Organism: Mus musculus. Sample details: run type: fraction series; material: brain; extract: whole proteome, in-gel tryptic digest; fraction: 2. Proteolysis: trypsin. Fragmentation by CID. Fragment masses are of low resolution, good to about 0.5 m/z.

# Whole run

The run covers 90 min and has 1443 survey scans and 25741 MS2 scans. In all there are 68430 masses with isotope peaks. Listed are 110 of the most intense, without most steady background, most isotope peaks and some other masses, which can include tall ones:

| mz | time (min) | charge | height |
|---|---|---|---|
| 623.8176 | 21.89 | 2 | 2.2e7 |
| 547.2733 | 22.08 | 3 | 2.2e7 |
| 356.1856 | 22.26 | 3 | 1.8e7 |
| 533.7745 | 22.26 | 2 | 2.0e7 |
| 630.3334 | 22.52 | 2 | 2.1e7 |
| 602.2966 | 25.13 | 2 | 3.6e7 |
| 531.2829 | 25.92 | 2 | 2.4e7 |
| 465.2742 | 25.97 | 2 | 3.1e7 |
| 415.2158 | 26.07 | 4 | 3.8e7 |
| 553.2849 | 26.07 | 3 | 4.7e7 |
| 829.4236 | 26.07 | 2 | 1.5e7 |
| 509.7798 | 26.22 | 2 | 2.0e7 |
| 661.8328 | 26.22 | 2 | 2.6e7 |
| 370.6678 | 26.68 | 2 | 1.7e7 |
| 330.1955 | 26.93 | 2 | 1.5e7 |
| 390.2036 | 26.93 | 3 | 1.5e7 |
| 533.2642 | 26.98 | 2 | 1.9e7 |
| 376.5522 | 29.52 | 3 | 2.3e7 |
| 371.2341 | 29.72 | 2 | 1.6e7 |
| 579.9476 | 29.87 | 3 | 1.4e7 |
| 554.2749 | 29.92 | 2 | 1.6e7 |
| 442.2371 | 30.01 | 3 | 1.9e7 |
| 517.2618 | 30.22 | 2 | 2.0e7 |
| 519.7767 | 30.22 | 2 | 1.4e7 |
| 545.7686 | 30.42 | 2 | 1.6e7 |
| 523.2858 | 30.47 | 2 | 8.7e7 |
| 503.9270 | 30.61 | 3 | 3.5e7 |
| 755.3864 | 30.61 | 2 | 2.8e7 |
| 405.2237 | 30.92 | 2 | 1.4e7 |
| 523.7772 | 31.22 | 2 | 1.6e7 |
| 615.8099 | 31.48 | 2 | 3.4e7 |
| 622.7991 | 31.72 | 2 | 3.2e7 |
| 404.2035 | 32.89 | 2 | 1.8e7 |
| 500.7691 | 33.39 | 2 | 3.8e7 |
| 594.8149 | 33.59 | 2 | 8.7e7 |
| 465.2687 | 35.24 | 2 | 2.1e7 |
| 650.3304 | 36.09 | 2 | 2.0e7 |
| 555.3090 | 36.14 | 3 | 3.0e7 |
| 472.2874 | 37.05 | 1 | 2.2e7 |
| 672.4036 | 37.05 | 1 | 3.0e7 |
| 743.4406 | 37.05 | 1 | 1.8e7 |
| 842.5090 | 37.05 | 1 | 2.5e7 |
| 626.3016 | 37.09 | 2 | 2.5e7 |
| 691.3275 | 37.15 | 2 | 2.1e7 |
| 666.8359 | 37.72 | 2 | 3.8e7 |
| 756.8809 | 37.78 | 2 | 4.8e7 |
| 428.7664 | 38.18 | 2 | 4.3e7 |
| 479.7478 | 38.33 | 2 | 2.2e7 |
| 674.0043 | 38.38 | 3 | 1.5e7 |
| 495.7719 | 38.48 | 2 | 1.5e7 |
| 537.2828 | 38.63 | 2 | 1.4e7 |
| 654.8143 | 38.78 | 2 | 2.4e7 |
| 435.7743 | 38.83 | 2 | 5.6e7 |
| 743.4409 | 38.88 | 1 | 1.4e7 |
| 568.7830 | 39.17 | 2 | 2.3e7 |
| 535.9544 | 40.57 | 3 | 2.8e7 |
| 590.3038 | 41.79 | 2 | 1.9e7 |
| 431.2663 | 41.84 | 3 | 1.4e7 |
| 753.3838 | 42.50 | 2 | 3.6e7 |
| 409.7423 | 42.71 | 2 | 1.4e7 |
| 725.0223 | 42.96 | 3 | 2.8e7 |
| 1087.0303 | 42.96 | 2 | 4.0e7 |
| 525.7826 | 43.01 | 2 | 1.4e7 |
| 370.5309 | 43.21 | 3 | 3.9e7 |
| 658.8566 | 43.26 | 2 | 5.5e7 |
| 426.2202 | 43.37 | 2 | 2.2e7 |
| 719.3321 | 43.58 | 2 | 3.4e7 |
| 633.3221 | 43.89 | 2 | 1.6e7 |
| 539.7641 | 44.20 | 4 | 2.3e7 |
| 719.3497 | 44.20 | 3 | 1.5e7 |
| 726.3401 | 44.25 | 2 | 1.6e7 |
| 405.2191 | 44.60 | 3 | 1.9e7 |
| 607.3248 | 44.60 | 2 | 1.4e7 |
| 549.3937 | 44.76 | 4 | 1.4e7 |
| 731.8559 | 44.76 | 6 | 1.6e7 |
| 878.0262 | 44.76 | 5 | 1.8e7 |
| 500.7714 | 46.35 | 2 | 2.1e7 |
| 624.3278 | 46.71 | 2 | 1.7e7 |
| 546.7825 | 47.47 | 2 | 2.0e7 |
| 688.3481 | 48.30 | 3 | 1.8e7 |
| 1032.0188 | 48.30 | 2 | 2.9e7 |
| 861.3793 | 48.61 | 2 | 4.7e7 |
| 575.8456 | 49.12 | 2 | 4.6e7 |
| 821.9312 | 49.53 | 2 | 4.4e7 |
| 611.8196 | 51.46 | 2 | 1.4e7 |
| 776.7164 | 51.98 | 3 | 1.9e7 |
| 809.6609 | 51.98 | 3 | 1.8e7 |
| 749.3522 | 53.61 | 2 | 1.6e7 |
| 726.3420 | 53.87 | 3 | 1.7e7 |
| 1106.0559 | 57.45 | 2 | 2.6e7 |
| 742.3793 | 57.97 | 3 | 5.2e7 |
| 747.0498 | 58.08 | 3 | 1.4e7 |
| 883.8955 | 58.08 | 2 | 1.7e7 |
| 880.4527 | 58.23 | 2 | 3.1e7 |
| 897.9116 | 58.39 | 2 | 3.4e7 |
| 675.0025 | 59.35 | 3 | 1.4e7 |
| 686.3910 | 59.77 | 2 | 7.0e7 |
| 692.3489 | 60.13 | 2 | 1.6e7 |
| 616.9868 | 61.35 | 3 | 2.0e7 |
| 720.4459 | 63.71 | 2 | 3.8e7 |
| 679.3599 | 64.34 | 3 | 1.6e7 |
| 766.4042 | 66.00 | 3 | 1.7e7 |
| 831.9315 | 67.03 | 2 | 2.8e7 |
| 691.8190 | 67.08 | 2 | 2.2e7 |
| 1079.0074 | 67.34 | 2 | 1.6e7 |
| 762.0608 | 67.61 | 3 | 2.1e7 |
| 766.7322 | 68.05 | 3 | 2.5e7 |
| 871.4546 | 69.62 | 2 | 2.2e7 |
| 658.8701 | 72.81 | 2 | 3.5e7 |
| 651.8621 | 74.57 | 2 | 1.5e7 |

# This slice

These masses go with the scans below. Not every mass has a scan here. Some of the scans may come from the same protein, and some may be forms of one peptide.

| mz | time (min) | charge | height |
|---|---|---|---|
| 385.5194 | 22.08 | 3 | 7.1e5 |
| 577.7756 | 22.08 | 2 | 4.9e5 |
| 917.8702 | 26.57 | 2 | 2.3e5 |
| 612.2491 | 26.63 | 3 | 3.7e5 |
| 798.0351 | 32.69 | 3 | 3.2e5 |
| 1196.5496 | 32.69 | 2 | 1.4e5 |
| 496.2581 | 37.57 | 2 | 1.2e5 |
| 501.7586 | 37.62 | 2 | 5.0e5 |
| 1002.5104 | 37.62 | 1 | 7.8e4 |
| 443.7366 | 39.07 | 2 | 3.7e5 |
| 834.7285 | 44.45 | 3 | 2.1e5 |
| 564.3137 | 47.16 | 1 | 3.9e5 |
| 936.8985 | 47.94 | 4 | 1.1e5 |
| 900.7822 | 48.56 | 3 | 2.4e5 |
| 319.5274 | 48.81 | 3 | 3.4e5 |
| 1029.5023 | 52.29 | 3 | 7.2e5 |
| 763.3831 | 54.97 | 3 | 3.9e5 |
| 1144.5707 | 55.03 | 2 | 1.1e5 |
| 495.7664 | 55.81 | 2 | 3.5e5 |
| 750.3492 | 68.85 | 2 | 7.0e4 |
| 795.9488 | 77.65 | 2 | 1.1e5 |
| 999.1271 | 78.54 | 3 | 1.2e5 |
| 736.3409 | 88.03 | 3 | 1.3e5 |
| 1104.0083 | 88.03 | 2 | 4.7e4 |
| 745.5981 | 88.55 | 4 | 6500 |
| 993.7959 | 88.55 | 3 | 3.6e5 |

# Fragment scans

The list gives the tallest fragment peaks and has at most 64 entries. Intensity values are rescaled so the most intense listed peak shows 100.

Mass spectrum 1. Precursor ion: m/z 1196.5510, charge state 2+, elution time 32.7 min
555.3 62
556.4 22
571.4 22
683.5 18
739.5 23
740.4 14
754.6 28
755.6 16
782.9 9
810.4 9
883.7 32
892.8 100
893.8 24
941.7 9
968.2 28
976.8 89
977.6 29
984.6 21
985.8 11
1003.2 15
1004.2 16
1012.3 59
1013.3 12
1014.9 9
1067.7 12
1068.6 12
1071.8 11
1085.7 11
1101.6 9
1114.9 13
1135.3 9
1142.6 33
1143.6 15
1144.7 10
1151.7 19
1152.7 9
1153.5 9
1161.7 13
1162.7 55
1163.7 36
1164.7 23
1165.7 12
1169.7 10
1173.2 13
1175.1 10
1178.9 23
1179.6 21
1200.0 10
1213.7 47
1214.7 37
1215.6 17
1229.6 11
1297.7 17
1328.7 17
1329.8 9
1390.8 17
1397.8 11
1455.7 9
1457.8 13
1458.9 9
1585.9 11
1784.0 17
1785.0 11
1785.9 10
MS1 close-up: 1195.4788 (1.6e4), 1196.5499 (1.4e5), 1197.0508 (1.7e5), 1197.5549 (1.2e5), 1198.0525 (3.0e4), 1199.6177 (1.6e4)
Shortlist:
1. [Gln->pyro-Glu]-QEEAPAPTQEDAGTTEAKPEPGR [high]
Protein: Serine/threonine-protein kinase WNK2 (Wnk2, Q3UH66)
Interpreted peaks:
- y5+, 555.3
- y5+ iso1, 556.4
- y6+, 683.5
- y7+, 754.6
- y7+ iso1, 755.6
- y8+, 883.7
- y17++, 892.8
- y19++, 976.8
- y9+, 984.6
- y9+ iso1, 985.8
- y20++, 1012.3
- y10-H2O+ or y21-H2O++, 1067.7
- y10-NH3+, 1068.6
- y10+, 1085.7
- y11+, 1142.6
- y11+ iso1, 1143.6
- b11-H2O+, 1161.7
- b11+, 1179.6
- y12+, 1213.7
- y12+ iso1, 1214.7
- y13+, 1328.7
- y13+ iso1, 1329.8
- b14-H2O+, 1390.8
- y14+, 1457.8
- y14+ iso1, 1458.9
- y15+, 1585.9
- y17+, 1784.0
- y17+ iso1, 1785.0

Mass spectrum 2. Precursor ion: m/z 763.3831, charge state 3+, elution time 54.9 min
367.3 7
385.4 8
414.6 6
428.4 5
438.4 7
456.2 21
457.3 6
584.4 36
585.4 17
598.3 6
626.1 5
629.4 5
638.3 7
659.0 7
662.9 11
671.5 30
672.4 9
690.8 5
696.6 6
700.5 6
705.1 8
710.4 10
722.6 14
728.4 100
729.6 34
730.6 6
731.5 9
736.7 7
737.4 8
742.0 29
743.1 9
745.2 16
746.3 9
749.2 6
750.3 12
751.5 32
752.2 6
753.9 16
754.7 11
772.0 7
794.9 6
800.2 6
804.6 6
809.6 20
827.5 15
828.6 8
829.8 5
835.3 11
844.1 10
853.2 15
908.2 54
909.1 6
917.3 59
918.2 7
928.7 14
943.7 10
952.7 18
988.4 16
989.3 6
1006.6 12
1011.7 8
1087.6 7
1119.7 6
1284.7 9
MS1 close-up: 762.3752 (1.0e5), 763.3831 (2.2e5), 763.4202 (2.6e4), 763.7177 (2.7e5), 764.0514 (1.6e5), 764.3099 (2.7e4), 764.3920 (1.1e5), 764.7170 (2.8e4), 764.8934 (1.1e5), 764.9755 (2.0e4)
Shortlist:
1. EALAAPM[Oxidation]QSGPGSFTVGSPAQLR [high]
Protein: Serine/threonine-protein kinase WNK2 (Wnk2, Q3UH66)
Interpreted peaks:
- b4-H2O+, 367.3
- b4+, 385.4
- b5+, 456.2
- b5+ iso1, 457.3
- y5+, 584.4
- y5+ iso1, 585.4
- b13-H2O++, 598.3
- y13++, 659.0
- y6+, 671.5
- y6+ iso1, 672.4
- b7+, 700.5
- y7-H2O+, 710.4
- b15-H2O++ or y15-NH3++, 722.6
- y7+, 728.4
- y7+ iso1, 729.6
- b16-H2O++, 772.0
- y16++, 794.9
- b17++ or y8-H2O+, 809.6
- y8+, 827.5
- y8+ iso1, 828.6
- b18-H2O++, 844.1
- b18++, 853.2
- y18-H2O++, 908.2
- y18++, 917.3
- y19-H2O++, 943.7
- y19++, 952.7
- y20++, 988.4

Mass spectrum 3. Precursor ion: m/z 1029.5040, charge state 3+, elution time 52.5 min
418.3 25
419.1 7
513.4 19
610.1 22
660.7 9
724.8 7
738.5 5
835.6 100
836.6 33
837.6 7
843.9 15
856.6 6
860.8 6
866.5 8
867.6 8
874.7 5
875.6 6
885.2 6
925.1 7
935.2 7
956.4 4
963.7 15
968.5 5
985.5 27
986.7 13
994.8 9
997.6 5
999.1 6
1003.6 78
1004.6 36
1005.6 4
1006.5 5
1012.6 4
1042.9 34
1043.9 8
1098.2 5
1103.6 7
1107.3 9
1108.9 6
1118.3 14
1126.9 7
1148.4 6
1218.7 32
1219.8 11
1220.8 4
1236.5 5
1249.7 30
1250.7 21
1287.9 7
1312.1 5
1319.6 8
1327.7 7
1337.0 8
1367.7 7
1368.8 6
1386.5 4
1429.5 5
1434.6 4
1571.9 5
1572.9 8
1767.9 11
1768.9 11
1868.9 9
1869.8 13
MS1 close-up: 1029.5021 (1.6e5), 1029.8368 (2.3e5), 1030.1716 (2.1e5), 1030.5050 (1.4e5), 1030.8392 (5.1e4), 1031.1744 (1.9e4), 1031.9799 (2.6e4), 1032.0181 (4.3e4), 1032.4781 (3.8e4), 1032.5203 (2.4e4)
Shortlist:
1. SVVESDQEEPPGLEAAETPSAQPPQPLQR [fairly high]
Protein: Serine/threonine-protein kinase WNK2 (Wnk2, Q3UH66)
Interpreted peaks:
- y7++, 418.3
- y4+, 513.4
- y11++, 610.1
- y12++, 660.7
- y6+, 738.5
- y7+, 835.6
- y7+ iso1, 836.6
- y16++, 860.8
- b17-H2O++, 875.6
- b18++, 935.2
- y8+, 963.7
- b9-H2O+, 985.5
- b9-H2O+ iso1, 986.7
- b9+, 1003.6
- b9+ iso1, 1004.6
- y20++, 1042.9
- y21-H2O++, 1098.2
- y10-H2O+, 1103.6
- y21++, 1107.3
- y11+, 1218.7
- y11+ iso1, 1219.8
- b12-H2O+, 1236.5
- b25++, 1287.9
- y25++, 1337.0
- b13+, 1367.7
- b13+ iso1, 1368.8
- y15-H2O+, 1572.9
- b17+, 1767.9
- b17+ iso1, 1768.9
- b18+, 1868.9
- b18+ iso1, 1869.8

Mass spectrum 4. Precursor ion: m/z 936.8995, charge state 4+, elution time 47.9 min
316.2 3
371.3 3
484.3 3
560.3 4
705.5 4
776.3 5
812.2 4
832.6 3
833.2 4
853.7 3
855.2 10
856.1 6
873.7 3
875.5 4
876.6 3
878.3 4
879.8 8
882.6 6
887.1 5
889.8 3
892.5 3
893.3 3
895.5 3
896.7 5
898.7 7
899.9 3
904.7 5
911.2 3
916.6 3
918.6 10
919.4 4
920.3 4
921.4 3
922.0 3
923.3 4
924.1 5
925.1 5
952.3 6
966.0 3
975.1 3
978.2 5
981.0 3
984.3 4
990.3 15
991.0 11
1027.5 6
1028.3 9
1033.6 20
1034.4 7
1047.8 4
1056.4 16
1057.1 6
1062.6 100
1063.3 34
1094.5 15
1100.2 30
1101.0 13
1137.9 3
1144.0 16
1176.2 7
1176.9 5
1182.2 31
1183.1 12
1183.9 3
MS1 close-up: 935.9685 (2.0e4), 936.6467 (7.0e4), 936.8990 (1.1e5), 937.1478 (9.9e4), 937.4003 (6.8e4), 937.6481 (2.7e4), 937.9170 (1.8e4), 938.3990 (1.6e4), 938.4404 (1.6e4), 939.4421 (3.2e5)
Shortlist:
1. AEDMLSEDTDADHGSDTGTSPPHLGTC[Carbamidomethyl]GLATGEENR via the M+1 peak [high]
Protein: Serine/threonine-protein kinase WNK2 (Wnk2, Q3UH66)
Interpreted peaks:
- b3+, 316.2
- b5+, 560.3
- y16++, 855.2
- y26+++, 879.8
- y29+++ or b29+++, 990.3
- y20++, 1028.3
- y30+++, 1033.6
- y31-H2O+++, 1056.4
- y31+++, 1062.6
- y32+++, 1100.2
- y34+++, 1182.2

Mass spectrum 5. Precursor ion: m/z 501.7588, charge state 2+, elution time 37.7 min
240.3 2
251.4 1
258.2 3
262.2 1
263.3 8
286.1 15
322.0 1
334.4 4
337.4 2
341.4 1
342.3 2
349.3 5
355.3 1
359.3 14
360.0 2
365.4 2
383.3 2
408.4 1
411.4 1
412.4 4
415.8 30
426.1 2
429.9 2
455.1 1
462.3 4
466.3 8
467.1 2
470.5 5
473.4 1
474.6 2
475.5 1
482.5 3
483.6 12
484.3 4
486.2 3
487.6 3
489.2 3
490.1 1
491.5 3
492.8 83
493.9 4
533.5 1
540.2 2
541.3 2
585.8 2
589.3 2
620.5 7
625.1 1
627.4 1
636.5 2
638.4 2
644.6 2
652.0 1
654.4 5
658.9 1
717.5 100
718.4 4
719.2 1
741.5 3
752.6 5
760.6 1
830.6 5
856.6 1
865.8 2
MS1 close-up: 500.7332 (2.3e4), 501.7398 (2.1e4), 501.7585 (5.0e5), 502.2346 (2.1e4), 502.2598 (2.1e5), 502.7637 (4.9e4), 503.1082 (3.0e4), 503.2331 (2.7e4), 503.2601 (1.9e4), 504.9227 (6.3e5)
Shortlist:
1. GDLPSALSDK [high]
Protein: Serine/threonine-protein kinase WNK2 (Wnk2, Q3UH66)
Interpreted peaks:
- a3+, 258.2
- b3+, 286.1
- y3+, 349.3
- y7++, 359.3
- b4+, 383.3
- y8++, 415.8
- y4+, 462.3
- precursor-H2O++, 492.8
- y6+, 620.5
- b7-H2O+, 636.5
- b7+, 654.4
- y7+, 717.5
- y7+ iso1, 718.4
- b8+, 741.5
- y8+, 830.6

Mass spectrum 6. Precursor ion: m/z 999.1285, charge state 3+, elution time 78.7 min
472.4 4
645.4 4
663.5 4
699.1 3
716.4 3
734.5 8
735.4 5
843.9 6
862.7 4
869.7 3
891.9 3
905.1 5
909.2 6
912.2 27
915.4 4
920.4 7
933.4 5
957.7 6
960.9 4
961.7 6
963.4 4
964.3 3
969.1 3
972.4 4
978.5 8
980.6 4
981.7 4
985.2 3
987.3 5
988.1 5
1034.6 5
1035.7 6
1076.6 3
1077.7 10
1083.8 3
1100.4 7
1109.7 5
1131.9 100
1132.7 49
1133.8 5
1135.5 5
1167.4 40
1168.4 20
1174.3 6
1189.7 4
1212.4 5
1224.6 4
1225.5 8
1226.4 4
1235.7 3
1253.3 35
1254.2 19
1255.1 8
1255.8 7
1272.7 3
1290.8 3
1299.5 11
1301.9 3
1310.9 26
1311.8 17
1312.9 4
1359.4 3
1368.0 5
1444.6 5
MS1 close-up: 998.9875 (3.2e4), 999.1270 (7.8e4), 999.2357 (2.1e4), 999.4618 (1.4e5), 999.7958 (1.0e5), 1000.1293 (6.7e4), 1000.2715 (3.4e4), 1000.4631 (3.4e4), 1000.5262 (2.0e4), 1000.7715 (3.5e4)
Shortlist:
1. FDLDGDAPDEIATYM[Oxidation]VEHDFILPAER [fairly high]
Protein: Serine/threonine-protein kinase WNK2 (Wnk2, Q3UH66)
Interpreted peaks:
- y4+, 472.4
- y24+++, 912.2
- y19++, 1131.9
- y20++, 1167.4
- y21++, 1224.6
- y22++, 1253.3
- y23++ or b23++, 1310.9

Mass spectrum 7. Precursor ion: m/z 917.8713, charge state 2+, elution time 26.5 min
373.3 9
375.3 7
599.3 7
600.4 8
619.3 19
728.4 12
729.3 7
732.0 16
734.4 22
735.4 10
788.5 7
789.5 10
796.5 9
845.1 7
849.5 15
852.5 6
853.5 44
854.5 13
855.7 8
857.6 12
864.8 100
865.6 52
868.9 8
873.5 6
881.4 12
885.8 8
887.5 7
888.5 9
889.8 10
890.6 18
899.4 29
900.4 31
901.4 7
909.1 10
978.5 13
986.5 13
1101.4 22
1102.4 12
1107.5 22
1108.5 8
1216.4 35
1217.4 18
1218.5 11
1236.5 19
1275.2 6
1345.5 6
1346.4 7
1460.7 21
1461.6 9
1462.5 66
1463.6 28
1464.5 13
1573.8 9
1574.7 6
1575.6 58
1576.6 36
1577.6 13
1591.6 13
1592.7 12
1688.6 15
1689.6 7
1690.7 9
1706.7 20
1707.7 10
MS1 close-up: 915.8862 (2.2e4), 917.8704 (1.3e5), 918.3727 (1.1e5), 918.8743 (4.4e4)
Shortlist:
1. KDEPEEEEDDEDDLK [high]
Protein: Serine/threonine-protein kinase WNK2 (Wnk2, Q3UH66)
Interpreted peaks:
- b3+, 373.3
- y3+, 375.3
- b5+, 599.3
- y5+, 619.3
- b6+, 728.4
- b6+ iso1, 729.3
- y12++, 732.0
- y6+, 734.4
- y6+ iso1, 735.4
- b13++, 788.5
- y13++, 796.5
- y7+, 849.5
- b7+, 857.6
- precursor-H2O++, 909.1
- y8+, 978.5
- b8+, 986.5
- b9+, 1101.4
- b9+ iso1, 1102.4
- y9+, 1107.5
- y9+ iso1, 1108.5
- b10+, 1216.4
- b10+ iso1, 1217.4
- y10+, 1236.5
- b11+, 1345.5
- b12+, 1460.7
- b12+ iso1, 1461.6
- y12+, 1462.5
- y12+ iso1, 1463.6
- b13+, 1575.6
- b13+ iso1, 1576.6
- y13+, 1591.6
- y13+ iso1, 1592.7
- b14+, 1688.6
- y14+, 1706.7
- y14+ iso1, 1707.7

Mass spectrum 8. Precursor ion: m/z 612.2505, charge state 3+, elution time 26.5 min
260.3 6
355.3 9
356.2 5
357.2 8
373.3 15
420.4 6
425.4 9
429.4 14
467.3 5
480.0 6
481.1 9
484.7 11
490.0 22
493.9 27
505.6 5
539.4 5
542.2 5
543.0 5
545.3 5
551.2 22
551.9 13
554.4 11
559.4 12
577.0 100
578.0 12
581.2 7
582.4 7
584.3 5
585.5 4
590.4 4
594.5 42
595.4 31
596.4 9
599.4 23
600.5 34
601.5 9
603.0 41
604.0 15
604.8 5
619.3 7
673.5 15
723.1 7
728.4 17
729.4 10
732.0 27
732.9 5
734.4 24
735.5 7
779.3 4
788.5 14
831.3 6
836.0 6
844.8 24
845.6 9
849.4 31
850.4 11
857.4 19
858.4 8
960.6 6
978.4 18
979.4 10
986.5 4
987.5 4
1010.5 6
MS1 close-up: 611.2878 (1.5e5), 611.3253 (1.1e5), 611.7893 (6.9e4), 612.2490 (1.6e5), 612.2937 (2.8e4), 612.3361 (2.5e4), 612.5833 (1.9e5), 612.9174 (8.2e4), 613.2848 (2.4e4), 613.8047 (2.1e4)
The same neutral mass as scan 7, at another charge and at about the same time. The peaks in common include scan 7's b6+, b7+, b8+, b13++, y6+, y7+, y8+ and y12++.
Shortlist:
1. KDEPEEEEDDEDDLK [high]
Protein: Serine/threonine-protein kinase WNK2 (Wnk2, Q3UH66)
Interpreted peaks:
- y2+, 260.3
- b3-H2O+, 355.3
- b3+, 373.3
- y7++, 425.4
- b7++, 429.4
- y8++, 490.0
- b8++, 493.9
- y9-H2O++, 545.3
- b9++, 551.2
- y9++, 554.4
- b5-H2O+, 581.2
- b5+, 599.4
- b11++, 673.5
- b6+, 728.4
- b6+ iso1, 729.4
- y12++, 732.0
- y6+, 734.4
- y6+ iso1, 735.5
- b13-H2O++, 779.3
- b13++, 788.5
- b14++ or y14-H2O++, 844.8
- y7+, 849.4
- y7+ iso1, 850.4
- b7+, 857.4
- b7+ iso1, 858.4
- y8+, 978.4
- y8+ iso1, 979.4
- b8+, 986.5

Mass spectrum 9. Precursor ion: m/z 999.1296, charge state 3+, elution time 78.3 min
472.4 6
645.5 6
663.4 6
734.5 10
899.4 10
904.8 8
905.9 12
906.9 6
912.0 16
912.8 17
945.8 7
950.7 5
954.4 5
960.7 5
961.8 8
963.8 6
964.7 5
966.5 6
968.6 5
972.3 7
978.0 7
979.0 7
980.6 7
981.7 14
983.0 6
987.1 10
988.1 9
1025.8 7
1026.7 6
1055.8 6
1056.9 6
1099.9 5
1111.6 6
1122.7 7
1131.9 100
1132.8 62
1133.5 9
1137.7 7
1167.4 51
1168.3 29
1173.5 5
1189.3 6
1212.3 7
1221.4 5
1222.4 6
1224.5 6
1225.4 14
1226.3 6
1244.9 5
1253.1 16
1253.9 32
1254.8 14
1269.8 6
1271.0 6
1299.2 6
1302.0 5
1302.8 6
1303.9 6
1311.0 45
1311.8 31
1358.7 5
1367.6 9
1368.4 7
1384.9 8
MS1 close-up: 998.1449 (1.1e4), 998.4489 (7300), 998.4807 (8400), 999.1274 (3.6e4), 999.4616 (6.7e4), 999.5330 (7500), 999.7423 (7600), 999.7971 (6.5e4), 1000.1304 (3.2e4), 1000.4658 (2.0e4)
The same precursor as scan 6 and at about the same time. Recurring here: scan 6's y4+, y19++, y20++, y21++, y22++ and y24+++.
Shortlist:
1. FDLDGDAPDEIATYM[Oxidation]VEHDFILPAER [fairly high]
Protein: Serine/threonine-protein kinase WNK2 (Wnk2, Q3UH66)
Interpreted peaks:
- y4+, 472.4
- b7+, 734.5
- y15++, 904.8
- y24-H2O+++, 905.9
- y24+++, 912.0
- y19++, 1131.9
- y20++, 1167.4
- y21++, 1224.5
- y22++, 1253.1
- b22-H2O++, 1253.9
- y23++ or b23++, 1311.0
- y24++, 1367.6

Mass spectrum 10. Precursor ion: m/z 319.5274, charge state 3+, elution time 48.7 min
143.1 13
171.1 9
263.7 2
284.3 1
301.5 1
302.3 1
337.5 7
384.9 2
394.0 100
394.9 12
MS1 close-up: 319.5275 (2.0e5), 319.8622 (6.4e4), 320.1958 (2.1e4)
Shortlist:
1. GLLFLHTR [fairly high]
Protein: Serine/threonine-protein kinase WNK2 (Wnk2, Q3UH66)
Interpreted peaks:
- a2+, 143.1
- b2+, 171.1
- y5++, 337.5
- y6++, 394.0

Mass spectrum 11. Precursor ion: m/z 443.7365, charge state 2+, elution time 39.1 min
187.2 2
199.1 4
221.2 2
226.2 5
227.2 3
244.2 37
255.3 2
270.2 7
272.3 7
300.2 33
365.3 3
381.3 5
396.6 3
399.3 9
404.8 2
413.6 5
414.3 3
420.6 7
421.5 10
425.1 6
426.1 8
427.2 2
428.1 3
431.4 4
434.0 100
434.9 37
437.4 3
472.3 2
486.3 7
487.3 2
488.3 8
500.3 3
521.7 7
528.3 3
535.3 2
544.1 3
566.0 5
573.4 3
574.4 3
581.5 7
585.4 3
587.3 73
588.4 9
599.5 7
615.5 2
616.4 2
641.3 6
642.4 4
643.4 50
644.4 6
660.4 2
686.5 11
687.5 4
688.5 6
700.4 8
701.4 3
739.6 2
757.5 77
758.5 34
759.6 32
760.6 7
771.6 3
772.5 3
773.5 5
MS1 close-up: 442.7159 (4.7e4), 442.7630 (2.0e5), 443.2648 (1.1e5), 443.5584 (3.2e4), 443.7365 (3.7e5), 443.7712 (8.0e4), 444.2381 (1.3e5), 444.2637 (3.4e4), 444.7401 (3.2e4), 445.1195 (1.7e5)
Shortlist:
1. LWVEDPK [high]
Protein: Serine/threonine-protein kinase WNK2 (Wnk2, Q3UH66) (or a close relative)
Interpreted peaks:
- y2-H2O+, 226.2
- y2+, 244.2
- a2+, 272.3
- b2+, 300.2
- b3-H2O+, 381.3
- b3+, 399.3
- y4+, 488.3
- b4+, 528.3
- y5+, 587.3
- y5+ iso1, 588.4
- b5+, 643.4
- b5+ iso1, 644.4
- y6+, 773.5

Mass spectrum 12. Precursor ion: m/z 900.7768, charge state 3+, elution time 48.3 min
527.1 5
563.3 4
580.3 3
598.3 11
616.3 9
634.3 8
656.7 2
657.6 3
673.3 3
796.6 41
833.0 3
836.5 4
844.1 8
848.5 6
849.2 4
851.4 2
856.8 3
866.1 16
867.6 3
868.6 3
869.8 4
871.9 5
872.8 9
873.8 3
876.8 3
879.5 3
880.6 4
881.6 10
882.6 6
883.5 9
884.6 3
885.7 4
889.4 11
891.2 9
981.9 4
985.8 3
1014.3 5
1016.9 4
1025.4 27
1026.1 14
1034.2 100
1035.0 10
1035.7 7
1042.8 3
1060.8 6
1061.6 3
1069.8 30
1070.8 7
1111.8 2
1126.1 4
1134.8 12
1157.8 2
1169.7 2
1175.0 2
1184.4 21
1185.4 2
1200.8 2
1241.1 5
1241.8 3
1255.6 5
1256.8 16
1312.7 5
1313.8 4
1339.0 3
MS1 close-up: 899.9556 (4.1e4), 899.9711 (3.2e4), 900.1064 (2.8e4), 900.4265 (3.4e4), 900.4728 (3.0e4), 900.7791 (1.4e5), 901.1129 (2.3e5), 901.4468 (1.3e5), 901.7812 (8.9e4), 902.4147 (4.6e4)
Shortlist:
1. SSTSSLAPGPEPGPQPTLHVQAQVNNS [high]
Protein: Serine/threonine-protein kinase WNK2 (Wnk2, Q3UH66)
Interpreted peaks:
- b6+, 563.3
- b7-H2O+, 616.3
- b7+, 634.3
- b17++, 796.6
- y16++ or b18-H2O++, 844.1
- b11+, 1014.3
- y20++, 1034.2
- y21++, 1069.8
- b23++, 1134.8
- y23++, 1169.7
- b24++, 1184.4
- b25++, 1241.1

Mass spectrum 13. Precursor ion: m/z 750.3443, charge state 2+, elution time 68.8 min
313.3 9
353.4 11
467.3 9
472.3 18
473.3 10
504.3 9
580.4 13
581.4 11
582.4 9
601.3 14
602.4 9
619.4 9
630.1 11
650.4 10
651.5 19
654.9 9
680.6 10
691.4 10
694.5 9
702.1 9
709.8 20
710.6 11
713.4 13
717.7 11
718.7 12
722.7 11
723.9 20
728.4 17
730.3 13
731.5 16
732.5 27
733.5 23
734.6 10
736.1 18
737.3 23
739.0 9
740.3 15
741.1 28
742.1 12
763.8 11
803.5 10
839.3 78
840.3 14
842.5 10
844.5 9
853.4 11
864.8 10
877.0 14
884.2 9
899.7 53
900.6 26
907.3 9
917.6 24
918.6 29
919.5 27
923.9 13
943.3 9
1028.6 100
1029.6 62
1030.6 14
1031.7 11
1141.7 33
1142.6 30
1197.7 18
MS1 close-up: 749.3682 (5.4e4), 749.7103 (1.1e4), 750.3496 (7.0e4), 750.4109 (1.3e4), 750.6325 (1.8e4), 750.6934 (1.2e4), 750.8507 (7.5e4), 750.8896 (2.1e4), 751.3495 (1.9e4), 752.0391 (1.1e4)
Shortlist:
1. DN[Deamidated]GAIEFTFDLEK [low]
Protein: Serine/threonine-protein kinase WNK2 (Wnk2, Q3UH66), if the peptide is right
Interpreted peaks:
- b5+, 472.3
- y4+, 504.3
- b6+, 601.3
- y5+, 651.5
- y7+, 899.7
- y7+ iso1, 900.6
- y8+, 1028.6
- y8+ iso1, 1029.6
- y9+, 1141.7
- y9+ iso1, 1142.6

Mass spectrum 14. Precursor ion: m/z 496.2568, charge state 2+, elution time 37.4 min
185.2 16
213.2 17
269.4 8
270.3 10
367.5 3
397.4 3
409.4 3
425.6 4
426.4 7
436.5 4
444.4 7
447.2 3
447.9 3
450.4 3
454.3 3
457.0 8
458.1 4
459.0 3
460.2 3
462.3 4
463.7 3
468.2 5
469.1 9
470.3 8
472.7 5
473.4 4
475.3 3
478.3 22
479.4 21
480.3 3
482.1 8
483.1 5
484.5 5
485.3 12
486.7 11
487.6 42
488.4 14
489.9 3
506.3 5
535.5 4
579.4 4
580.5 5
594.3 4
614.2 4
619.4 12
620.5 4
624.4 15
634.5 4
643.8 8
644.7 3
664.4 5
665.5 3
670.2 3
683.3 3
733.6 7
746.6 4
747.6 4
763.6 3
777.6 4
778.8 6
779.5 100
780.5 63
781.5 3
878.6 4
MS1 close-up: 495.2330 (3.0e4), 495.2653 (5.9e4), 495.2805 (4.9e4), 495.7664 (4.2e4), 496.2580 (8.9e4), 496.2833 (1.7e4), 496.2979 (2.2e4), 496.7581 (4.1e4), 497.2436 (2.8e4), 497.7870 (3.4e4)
Shortlist:
1. LVDEWTTK [fairly high]
Protein: Serine/threonine-protein kinase WNK2 (Wnk2, Q3UH66)
Interpreted peaks:
- a2+, 185.2
- b2+, 213.2
- precursor-H2O++, 487.6
- y4+, 535.5
- y5+, 664.4
- y6+, 779.5
- y6+ iso1, 780.5
- y7+, 878.6

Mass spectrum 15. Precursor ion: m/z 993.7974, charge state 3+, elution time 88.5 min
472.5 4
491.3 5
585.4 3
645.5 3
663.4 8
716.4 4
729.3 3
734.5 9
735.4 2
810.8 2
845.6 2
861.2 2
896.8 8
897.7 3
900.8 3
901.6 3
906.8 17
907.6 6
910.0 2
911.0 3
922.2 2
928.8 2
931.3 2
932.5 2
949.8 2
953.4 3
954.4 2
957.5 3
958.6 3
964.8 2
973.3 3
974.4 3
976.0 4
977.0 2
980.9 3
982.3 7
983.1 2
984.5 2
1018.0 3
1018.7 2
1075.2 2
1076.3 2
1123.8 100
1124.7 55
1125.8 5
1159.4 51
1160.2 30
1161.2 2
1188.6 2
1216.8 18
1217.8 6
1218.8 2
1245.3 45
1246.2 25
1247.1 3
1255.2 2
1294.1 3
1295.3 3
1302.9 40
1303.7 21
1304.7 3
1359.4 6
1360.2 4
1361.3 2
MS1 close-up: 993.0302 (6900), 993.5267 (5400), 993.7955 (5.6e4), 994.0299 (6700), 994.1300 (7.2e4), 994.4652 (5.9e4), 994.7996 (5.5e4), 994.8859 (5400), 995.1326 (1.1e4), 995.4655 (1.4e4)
Compared with scan 6, this peptide measures about 15.99 Da lighter. Shared peaks include scan 6's y4+. Moved by the same mass, divided by the ion's charge: scan 6's y19++ to 1123.8, y20++ to 1159.4, y21++ to 1216.8, y22++ to 1245.3, y24+++ to 906.8.
Shortlist:
1. FDLDGDAPDEIATYMVEHDFILPAER [high]
Protein: Serine/threonine-protein kinase WNK2 (Wnk2, Q3UH66)
Interpreted peaks:
- y4+, 472.5
- b4+, 491.3
- y5+, 585.4
- b6+, 663.4
- b7-H2O+, 716.4
- b7+, 734.5
- b7+ iso1, 735.4
- y7+, 845.6
- y14++, 861.2
- y24+++, 906.8
- y18++, 1075.2
- y19++, 1123.8
- y20++, 1159.4
- b11+, 1188.6
- y21++, 1216.8
- y22++, 1245.3
- y23++, 1302.9
- y24++, 1359.4

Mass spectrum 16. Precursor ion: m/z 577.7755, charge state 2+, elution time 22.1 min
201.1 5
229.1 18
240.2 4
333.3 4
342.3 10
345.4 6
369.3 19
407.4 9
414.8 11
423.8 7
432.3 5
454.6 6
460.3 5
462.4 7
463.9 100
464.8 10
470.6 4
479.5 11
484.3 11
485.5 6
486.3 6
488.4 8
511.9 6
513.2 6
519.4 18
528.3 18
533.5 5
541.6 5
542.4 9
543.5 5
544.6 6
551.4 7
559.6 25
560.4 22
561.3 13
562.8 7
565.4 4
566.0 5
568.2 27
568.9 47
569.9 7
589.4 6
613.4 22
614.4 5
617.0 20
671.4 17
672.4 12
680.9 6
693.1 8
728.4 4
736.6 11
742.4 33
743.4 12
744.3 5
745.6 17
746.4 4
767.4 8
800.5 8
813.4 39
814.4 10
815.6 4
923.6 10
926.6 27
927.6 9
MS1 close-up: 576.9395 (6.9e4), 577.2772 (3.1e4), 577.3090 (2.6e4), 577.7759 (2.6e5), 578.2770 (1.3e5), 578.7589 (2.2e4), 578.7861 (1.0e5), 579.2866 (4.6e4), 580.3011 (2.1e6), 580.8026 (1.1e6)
Shortlist:
1. VELAEEDHGR [high]
Protein: Serine/threonine-protein kinase WNK2 (Wnk2, Q3UH66)
Interpreted peaks:
- b2+, 229.1
- b3+, 342.3
- y3+, 369.3
- y7++, 407.4
- y8++, 463.9
- y4+, 484.3
- y9++, 528.3
- b5+, 542.4
- precursor-H2O++, 568.9
- y5+, 613.4
- y5+ iso1, 614.4
- b6+, 671.4
- y6+, 742.4
- y6+ iso1, 743.4
- y7+, 813.4
- y7+ iso1, 814.4
- b8+, 923.6
- y8+, 926.6
- y8+ iso1, 927.6

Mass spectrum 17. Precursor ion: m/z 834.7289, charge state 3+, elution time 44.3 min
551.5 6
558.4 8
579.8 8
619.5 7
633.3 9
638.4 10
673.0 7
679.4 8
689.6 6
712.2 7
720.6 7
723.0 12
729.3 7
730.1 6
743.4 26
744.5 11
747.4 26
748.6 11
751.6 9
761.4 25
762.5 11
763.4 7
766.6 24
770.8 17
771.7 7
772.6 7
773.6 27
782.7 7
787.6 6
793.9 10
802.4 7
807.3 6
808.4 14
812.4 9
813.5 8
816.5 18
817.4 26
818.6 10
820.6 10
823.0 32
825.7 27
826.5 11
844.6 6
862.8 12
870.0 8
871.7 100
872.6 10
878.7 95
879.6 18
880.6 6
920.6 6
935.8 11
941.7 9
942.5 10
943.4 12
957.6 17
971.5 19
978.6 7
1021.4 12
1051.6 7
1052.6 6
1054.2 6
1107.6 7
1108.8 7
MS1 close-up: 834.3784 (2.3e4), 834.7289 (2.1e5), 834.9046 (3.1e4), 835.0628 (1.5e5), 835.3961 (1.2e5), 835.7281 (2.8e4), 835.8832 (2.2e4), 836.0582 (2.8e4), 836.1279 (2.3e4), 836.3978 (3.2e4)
Shortlist:
1. SAQC[Propionamide]TAQPLSTGQGPC[Carbamidomethyl]TPALEASR [very low]
Protein: Serine/threonine-protein kinase WNK2 (Wnk2, Q3UH66), if the peptide is right
Interpreted peaks:
- b6+, 633.3
- y14++, 723.0
- y7+ or b7-H2O+, 743.4
- b7+, 761.4
- b7+ iso1, 762.5
- y15++, 766.6
- y16++, 823.0
- y8+, 844.6
- y17++, 871.7
- y18++, 935.8
- b9+, 971.5
- y20++ or b20++, 1021.4
- y21++, 1108.8

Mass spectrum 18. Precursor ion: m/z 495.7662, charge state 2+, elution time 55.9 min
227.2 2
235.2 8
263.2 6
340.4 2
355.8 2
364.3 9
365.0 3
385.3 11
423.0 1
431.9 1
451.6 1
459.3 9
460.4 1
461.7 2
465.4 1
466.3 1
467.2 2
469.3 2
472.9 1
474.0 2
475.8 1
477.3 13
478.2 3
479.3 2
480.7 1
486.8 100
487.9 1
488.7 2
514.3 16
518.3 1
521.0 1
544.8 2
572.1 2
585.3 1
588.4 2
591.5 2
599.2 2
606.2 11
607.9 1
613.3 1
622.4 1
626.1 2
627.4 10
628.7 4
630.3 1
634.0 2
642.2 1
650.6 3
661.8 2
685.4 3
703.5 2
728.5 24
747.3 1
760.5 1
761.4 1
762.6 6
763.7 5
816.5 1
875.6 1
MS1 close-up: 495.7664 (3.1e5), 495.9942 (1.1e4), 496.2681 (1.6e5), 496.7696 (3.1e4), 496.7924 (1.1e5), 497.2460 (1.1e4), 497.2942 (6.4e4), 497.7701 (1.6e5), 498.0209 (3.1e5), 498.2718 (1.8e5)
Shortlist:
1. DFTLEPLR [high]
Protein: Serine/threonine-protein kinase WNK2 (Wnk2, Q3UH66)
Interpreted peaks:
- a2+, 235.2
- b2+, 263.2
- b3+, 364.3
- y6++, 365.0
- y3+, 385.3
- b4-H2O+, 459.3
- b4-H2O+ iso1, 460.4
- b4+, 477.3
- b4+ iso1, 478.2
- precursor-H2O++, 486.8
- y4+, 514.3
- b5+, 606.2
- y5+, 627.4
- b6-H2O+, 685.4
- y6+, 728.5

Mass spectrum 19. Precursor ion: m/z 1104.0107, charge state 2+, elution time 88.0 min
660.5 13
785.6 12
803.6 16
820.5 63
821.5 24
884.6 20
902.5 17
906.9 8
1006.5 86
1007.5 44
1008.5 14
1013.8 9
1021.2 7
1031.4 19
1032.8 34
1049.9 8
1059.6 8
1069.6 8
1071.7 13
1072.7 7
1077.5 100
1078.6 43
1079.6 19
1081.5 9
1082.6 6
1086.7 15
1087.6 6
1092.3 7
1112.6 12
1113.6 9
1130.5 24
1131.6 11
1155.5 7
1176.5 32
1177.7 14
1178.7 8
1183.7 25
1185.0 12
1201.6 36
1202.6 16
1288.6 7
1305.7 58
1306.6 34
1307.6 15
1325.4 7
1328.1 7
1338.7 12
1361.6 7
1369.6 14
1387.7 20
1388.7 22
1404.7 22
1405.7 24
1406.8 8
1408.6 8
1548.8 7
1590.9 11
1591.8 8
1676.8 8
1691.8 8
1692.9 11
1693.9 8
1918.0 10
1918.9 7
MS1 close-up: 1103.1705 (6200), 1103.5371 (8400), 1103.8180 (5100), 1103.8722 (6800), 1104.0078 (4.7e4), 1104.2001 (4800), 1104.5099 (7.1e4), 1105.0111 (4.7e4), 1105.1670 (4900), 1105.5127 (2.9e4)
Shortlist:
1. GLDTETWVEVAWC[Carbamidomethyl]ELQDR [high]
Protein: Serine/threonine-protein kinase WNK2 (Wnk2, Q3UH66) (or a close relative)
Interpreted peaks:
- y5+, 660.5
- b7-H2O+, 785.6
- b7+, 803.6
- y6+, 820.5
- y6+ iso1, 821.5
- b8-H2O+, 884.6
- b8+, 902.5
- y7+, 1006.5
- y7+ iso1, 1007.5
- b9+, 1031.4
- y8-H2O+, 1059.6
- y8+, 1077.5
- y8+ iso1, 1078.6
- b10-H2O+, 1112.6
- b10-H2O+ iso1, 1113.6
- b10+, 1130.5
- b10+ iso1, 1131.6
- y9+, 1176.5
- y9+ iso1, 1177.7
- b11-H2O+, 1183.7
- b11+, 1201.6
- b11+ iso1, 1202.6
- y10-NH3+, 1288.6
- y10+, 1305.7
- y10+ iso1, 1306.6
- b12-H2O+, 1369.6
- b12+, 1387.7
- y11+, 1404.7
- y12+, 1590.9
- y12+ iso1, 1591.8
- b14+, 1676.8
- y13+, 1691.8
- b16+, 1918.0
- b16+ iso1, 1918.9

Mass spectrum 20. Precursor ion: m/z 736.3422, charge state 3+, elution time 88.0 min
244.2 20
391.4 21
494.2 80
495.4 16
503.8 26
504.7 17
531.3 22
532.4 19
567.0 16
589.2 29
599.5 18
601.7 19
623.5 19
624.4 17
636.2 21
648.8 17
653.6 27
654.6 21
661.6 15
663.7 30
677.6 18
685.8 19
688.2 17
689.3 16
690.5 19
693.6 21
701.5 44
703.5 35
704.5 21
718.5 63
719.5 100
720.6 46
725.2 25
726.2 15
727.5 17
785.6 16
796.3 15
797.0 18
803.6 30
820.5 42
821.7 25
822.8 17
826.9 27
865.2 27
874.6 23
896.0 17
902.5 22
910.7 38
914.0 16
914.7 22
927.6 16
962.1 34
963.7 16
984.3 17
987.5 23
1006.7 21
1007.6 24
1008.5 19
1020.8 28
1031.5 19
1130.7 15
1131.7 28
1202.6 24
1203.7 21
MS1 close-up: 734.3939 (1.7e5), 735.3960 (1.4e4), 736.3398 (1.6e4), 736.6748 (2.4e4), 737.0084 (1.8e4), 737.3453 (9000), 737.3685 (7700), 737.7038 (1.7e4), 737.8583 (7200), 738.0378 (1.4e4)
The same neutral mass as scan 19, at another charge and at about the same time. Recurring here: scan 19's b8+, b9+, b10+, y6+ and y7+.
Shortlist:
1. GLDTETWVEVAWC[Carbamidomethyl]ELQDR [high]
Protein: Serine/threonine-protein kinase WNK2 (Wnk2, Q3UH66) (or a close relative)
Interpreted peaks:
- y4+, 531.3
- y9++, 589.2
- b6-H2O+, 599.5
- b11++, 601.7
- y10++, 653.6
- y12++, 796.3
- y6+, 820.5
- y6+ iso1, 821.7
- b8+, 902.5
- y14++, 910.7
- y7+, 1006.7
- b9+, 1031.5
- b10+, 1130.7

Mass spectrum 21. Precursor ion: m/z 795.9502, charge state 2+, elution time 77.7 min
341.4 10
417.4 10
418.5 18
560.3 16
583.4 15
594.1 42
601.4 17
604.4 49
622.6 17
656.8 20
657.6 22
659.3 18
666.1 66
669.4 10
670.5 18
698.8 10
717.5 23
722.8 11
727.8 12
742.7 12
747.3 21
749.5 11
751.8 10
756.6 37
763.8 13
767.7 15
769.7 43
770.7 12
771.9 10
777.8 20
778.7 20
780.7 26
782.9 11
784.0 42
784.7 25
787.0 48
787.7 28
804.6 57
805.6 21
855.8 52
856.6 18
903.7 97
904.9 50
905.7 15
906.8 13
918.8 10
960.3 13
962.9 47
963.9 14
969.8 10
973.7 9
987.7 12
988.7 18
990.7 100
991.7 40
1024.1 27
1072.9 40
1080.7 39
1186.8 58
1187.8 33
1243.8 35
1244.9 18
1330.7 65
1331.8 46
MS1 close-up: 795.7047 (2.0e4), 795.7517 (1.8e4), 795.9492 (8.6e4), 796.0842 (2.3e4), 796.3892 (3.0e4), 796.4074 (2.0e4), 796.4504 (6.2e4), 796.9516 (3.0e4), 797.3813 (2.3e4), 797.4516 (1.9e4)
Shortlist:
1. FLSGPVSVSIWSALK [high]
Protein: Serine/threonine-protein kinase WNK2 (Wnk2, Q3UH66)
Interpreted peaks:
- y4+, 418.5
- b6-H2O+, 583.4
- y11++, 594.1
- b6+, 601.4
- y5+, 604.4
- y12++, 622.6
- y13++, 666.1
- b7-H2O+, 670.5
- y6+, 717.5
- y14++, 722.8
- precursor-H2O++, 787.0
- y7+, 804.6
- y7+ iso1, 805.6
- y8+, 903.7
- y8+ iso1, 904.9
- b10+, 987.7
- y9+, 990.7
- y9+ iso1, 991.7
- y11+, 1186.8
- y11+ iso1, 1187.8
- y12+, 1243.8
- y12+ iso1, 1244.9
- y13+, 1330.7

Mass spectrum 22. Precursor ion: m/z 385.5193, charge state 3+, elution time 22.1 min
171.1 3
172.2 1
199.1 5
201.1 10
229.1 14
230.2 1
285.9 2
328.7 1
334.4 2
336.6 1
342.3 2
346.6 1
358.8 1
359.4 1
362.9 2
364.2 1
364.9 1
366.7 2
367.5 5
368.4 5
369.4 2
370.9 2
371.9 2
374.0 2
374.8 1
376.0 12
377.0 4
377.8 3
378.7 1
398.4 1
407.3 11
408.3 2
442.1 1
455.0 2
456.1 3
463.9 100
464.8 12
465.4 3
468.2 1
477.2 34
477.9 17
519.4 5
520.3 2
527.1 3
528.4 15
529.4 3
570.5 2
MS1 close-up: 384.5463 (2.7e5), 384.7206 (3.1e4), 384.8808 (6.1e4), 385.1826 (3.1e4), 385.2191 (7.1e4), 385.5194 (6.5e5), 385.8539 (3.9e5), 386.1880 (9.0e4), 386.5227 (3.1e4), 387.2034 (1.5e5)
Same neutral mass as scan 16, at another charge and at about the same time. Shared peaks include scan 16's b2+, y7++, y8++ and y9++.
Shortlist:
1. VELAEEDHGR [high]
Protein: Serine/threonine-protein kinase WNK2 (Wnk2, Q3UH66)
Interpreted peaks:
- a2+, 201.1
- b2+, 229.1
- y7++, 407.3
- y8++, 463.9
- y9++, 528.4

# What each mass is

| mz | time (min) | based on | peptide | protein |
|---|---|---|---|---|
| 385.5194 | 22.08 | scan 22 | VELAEEDHGR | Wnk2 |
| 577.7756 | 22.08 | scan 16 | VELAEEDHGR | Wnk2 |
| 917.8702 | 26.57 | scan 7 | KDEPEEEEDDEDDLK | Wnk2 |
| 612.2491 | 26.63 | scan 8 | KDEPEEEEDDEDDLK | Wnk2 |
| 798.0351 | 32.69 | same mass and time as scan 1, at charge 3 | [Gln->pyro-Glu]-QEEAPAPTQEDAGTTEAKPEPGR | Wnk2 |
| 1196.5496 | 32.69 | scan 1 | [Gln->pyro-Glu]-QEEAPAPTQEDAGTTEAKPEPGR | Wnk2 |
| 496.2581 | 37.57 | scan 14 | LVDEWTTK | Wnk2 |
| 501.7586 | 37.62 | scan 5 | GDLPSALSDK | Wnk2 |
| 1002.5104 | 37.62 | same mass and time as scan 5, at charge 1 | GDLPSALSDK | Wnk2 |
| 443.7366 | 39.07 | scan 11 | LWVEDPK | Wnk2 (or a close relative) |
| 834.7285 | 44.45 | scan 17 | SAQC[Propionamide]TAQPLSTGQGPC[Carbamidomethyl]TPALEASR (only a guess) | Wnk2, if the peptide is right |
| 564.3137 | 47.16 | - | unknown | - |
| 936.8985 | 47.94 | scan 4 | AEDMLSEDTDADHGSDTGTSPPHLGTC[Carbamidomethyl]GLATGEENR via the M+1 peak | Wnk2 |
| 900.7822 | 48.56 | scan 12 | SSTSSLAPGPEPGPQPTLHVQAQVNNS | Wnk2 |
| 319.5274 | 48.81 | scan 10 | GLLFLHTR | Wnk2 |
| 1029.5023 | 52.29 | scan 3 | SVVESDQEEPPGLEAAETPSAQPPQPLQR | Wnk2 |
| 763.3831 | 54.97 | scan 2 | EALAAPM[Oxidation]QSGPGSFTVGSPAQLR | Wnk2 |
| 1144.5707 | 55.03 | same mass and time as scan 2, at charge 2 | EALAAPM[Oxidation]QSGPGSFTVGSPAQLR | Wnk2 |
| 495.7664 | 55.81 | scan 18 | DFTLEPLR | Wnk2 |
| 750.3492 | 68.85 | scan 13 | DN[Deamidated]GAIEFTFDLEK (uncertain) | Wnk2, if the peptide is right |
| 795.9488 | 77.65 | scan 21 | FLSGPVSVSIWSALK | Wnk2 |
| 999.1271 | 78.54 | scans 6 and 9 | FDLDGDAPDEIATYM[Oxidation]VEHDFILPAER | Wnk2 |
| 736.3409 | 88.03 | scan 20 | GLDTETWVEVAWC[Carbamidomethyl]ELQDR | Wnk2 (or a close relative) |
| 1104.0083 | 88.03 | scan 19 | GLDTETWVEVAWC[Carbamidomethyl]ELQDR | Wnk2 (or a close relative) |
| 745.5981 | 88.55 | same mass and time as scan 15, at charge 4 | FDLDGDAPDEIATYMVEHDFILPAER | Wnk2 |
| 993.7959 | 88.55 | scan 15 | FDLDGDAPDEIATYMVEHDFILPAER | Wnk2 |

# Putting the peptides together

- Scans 1, 2, 3, 4, 5, 6, 7, 8, 9, 10, 11, 12, 14, 15, 16, 18, 19, 20, 21 and 22: 15 peptides of Serine/threonine-protein kinase WNK2 (Wnk2, Q3UH66). These scans cover residues 45-73, 145-167, 170-184, 212-229, 308-315, 461-470, 478-484, 1166-1191, 1205-1240, 1538-1555, 1644-1666, 1994-2008, 2026-2052 and 2066-2073 of its 2149 residues. 2 of the peptides could also come from a close relative. Scans 13 and 17 may belong here too.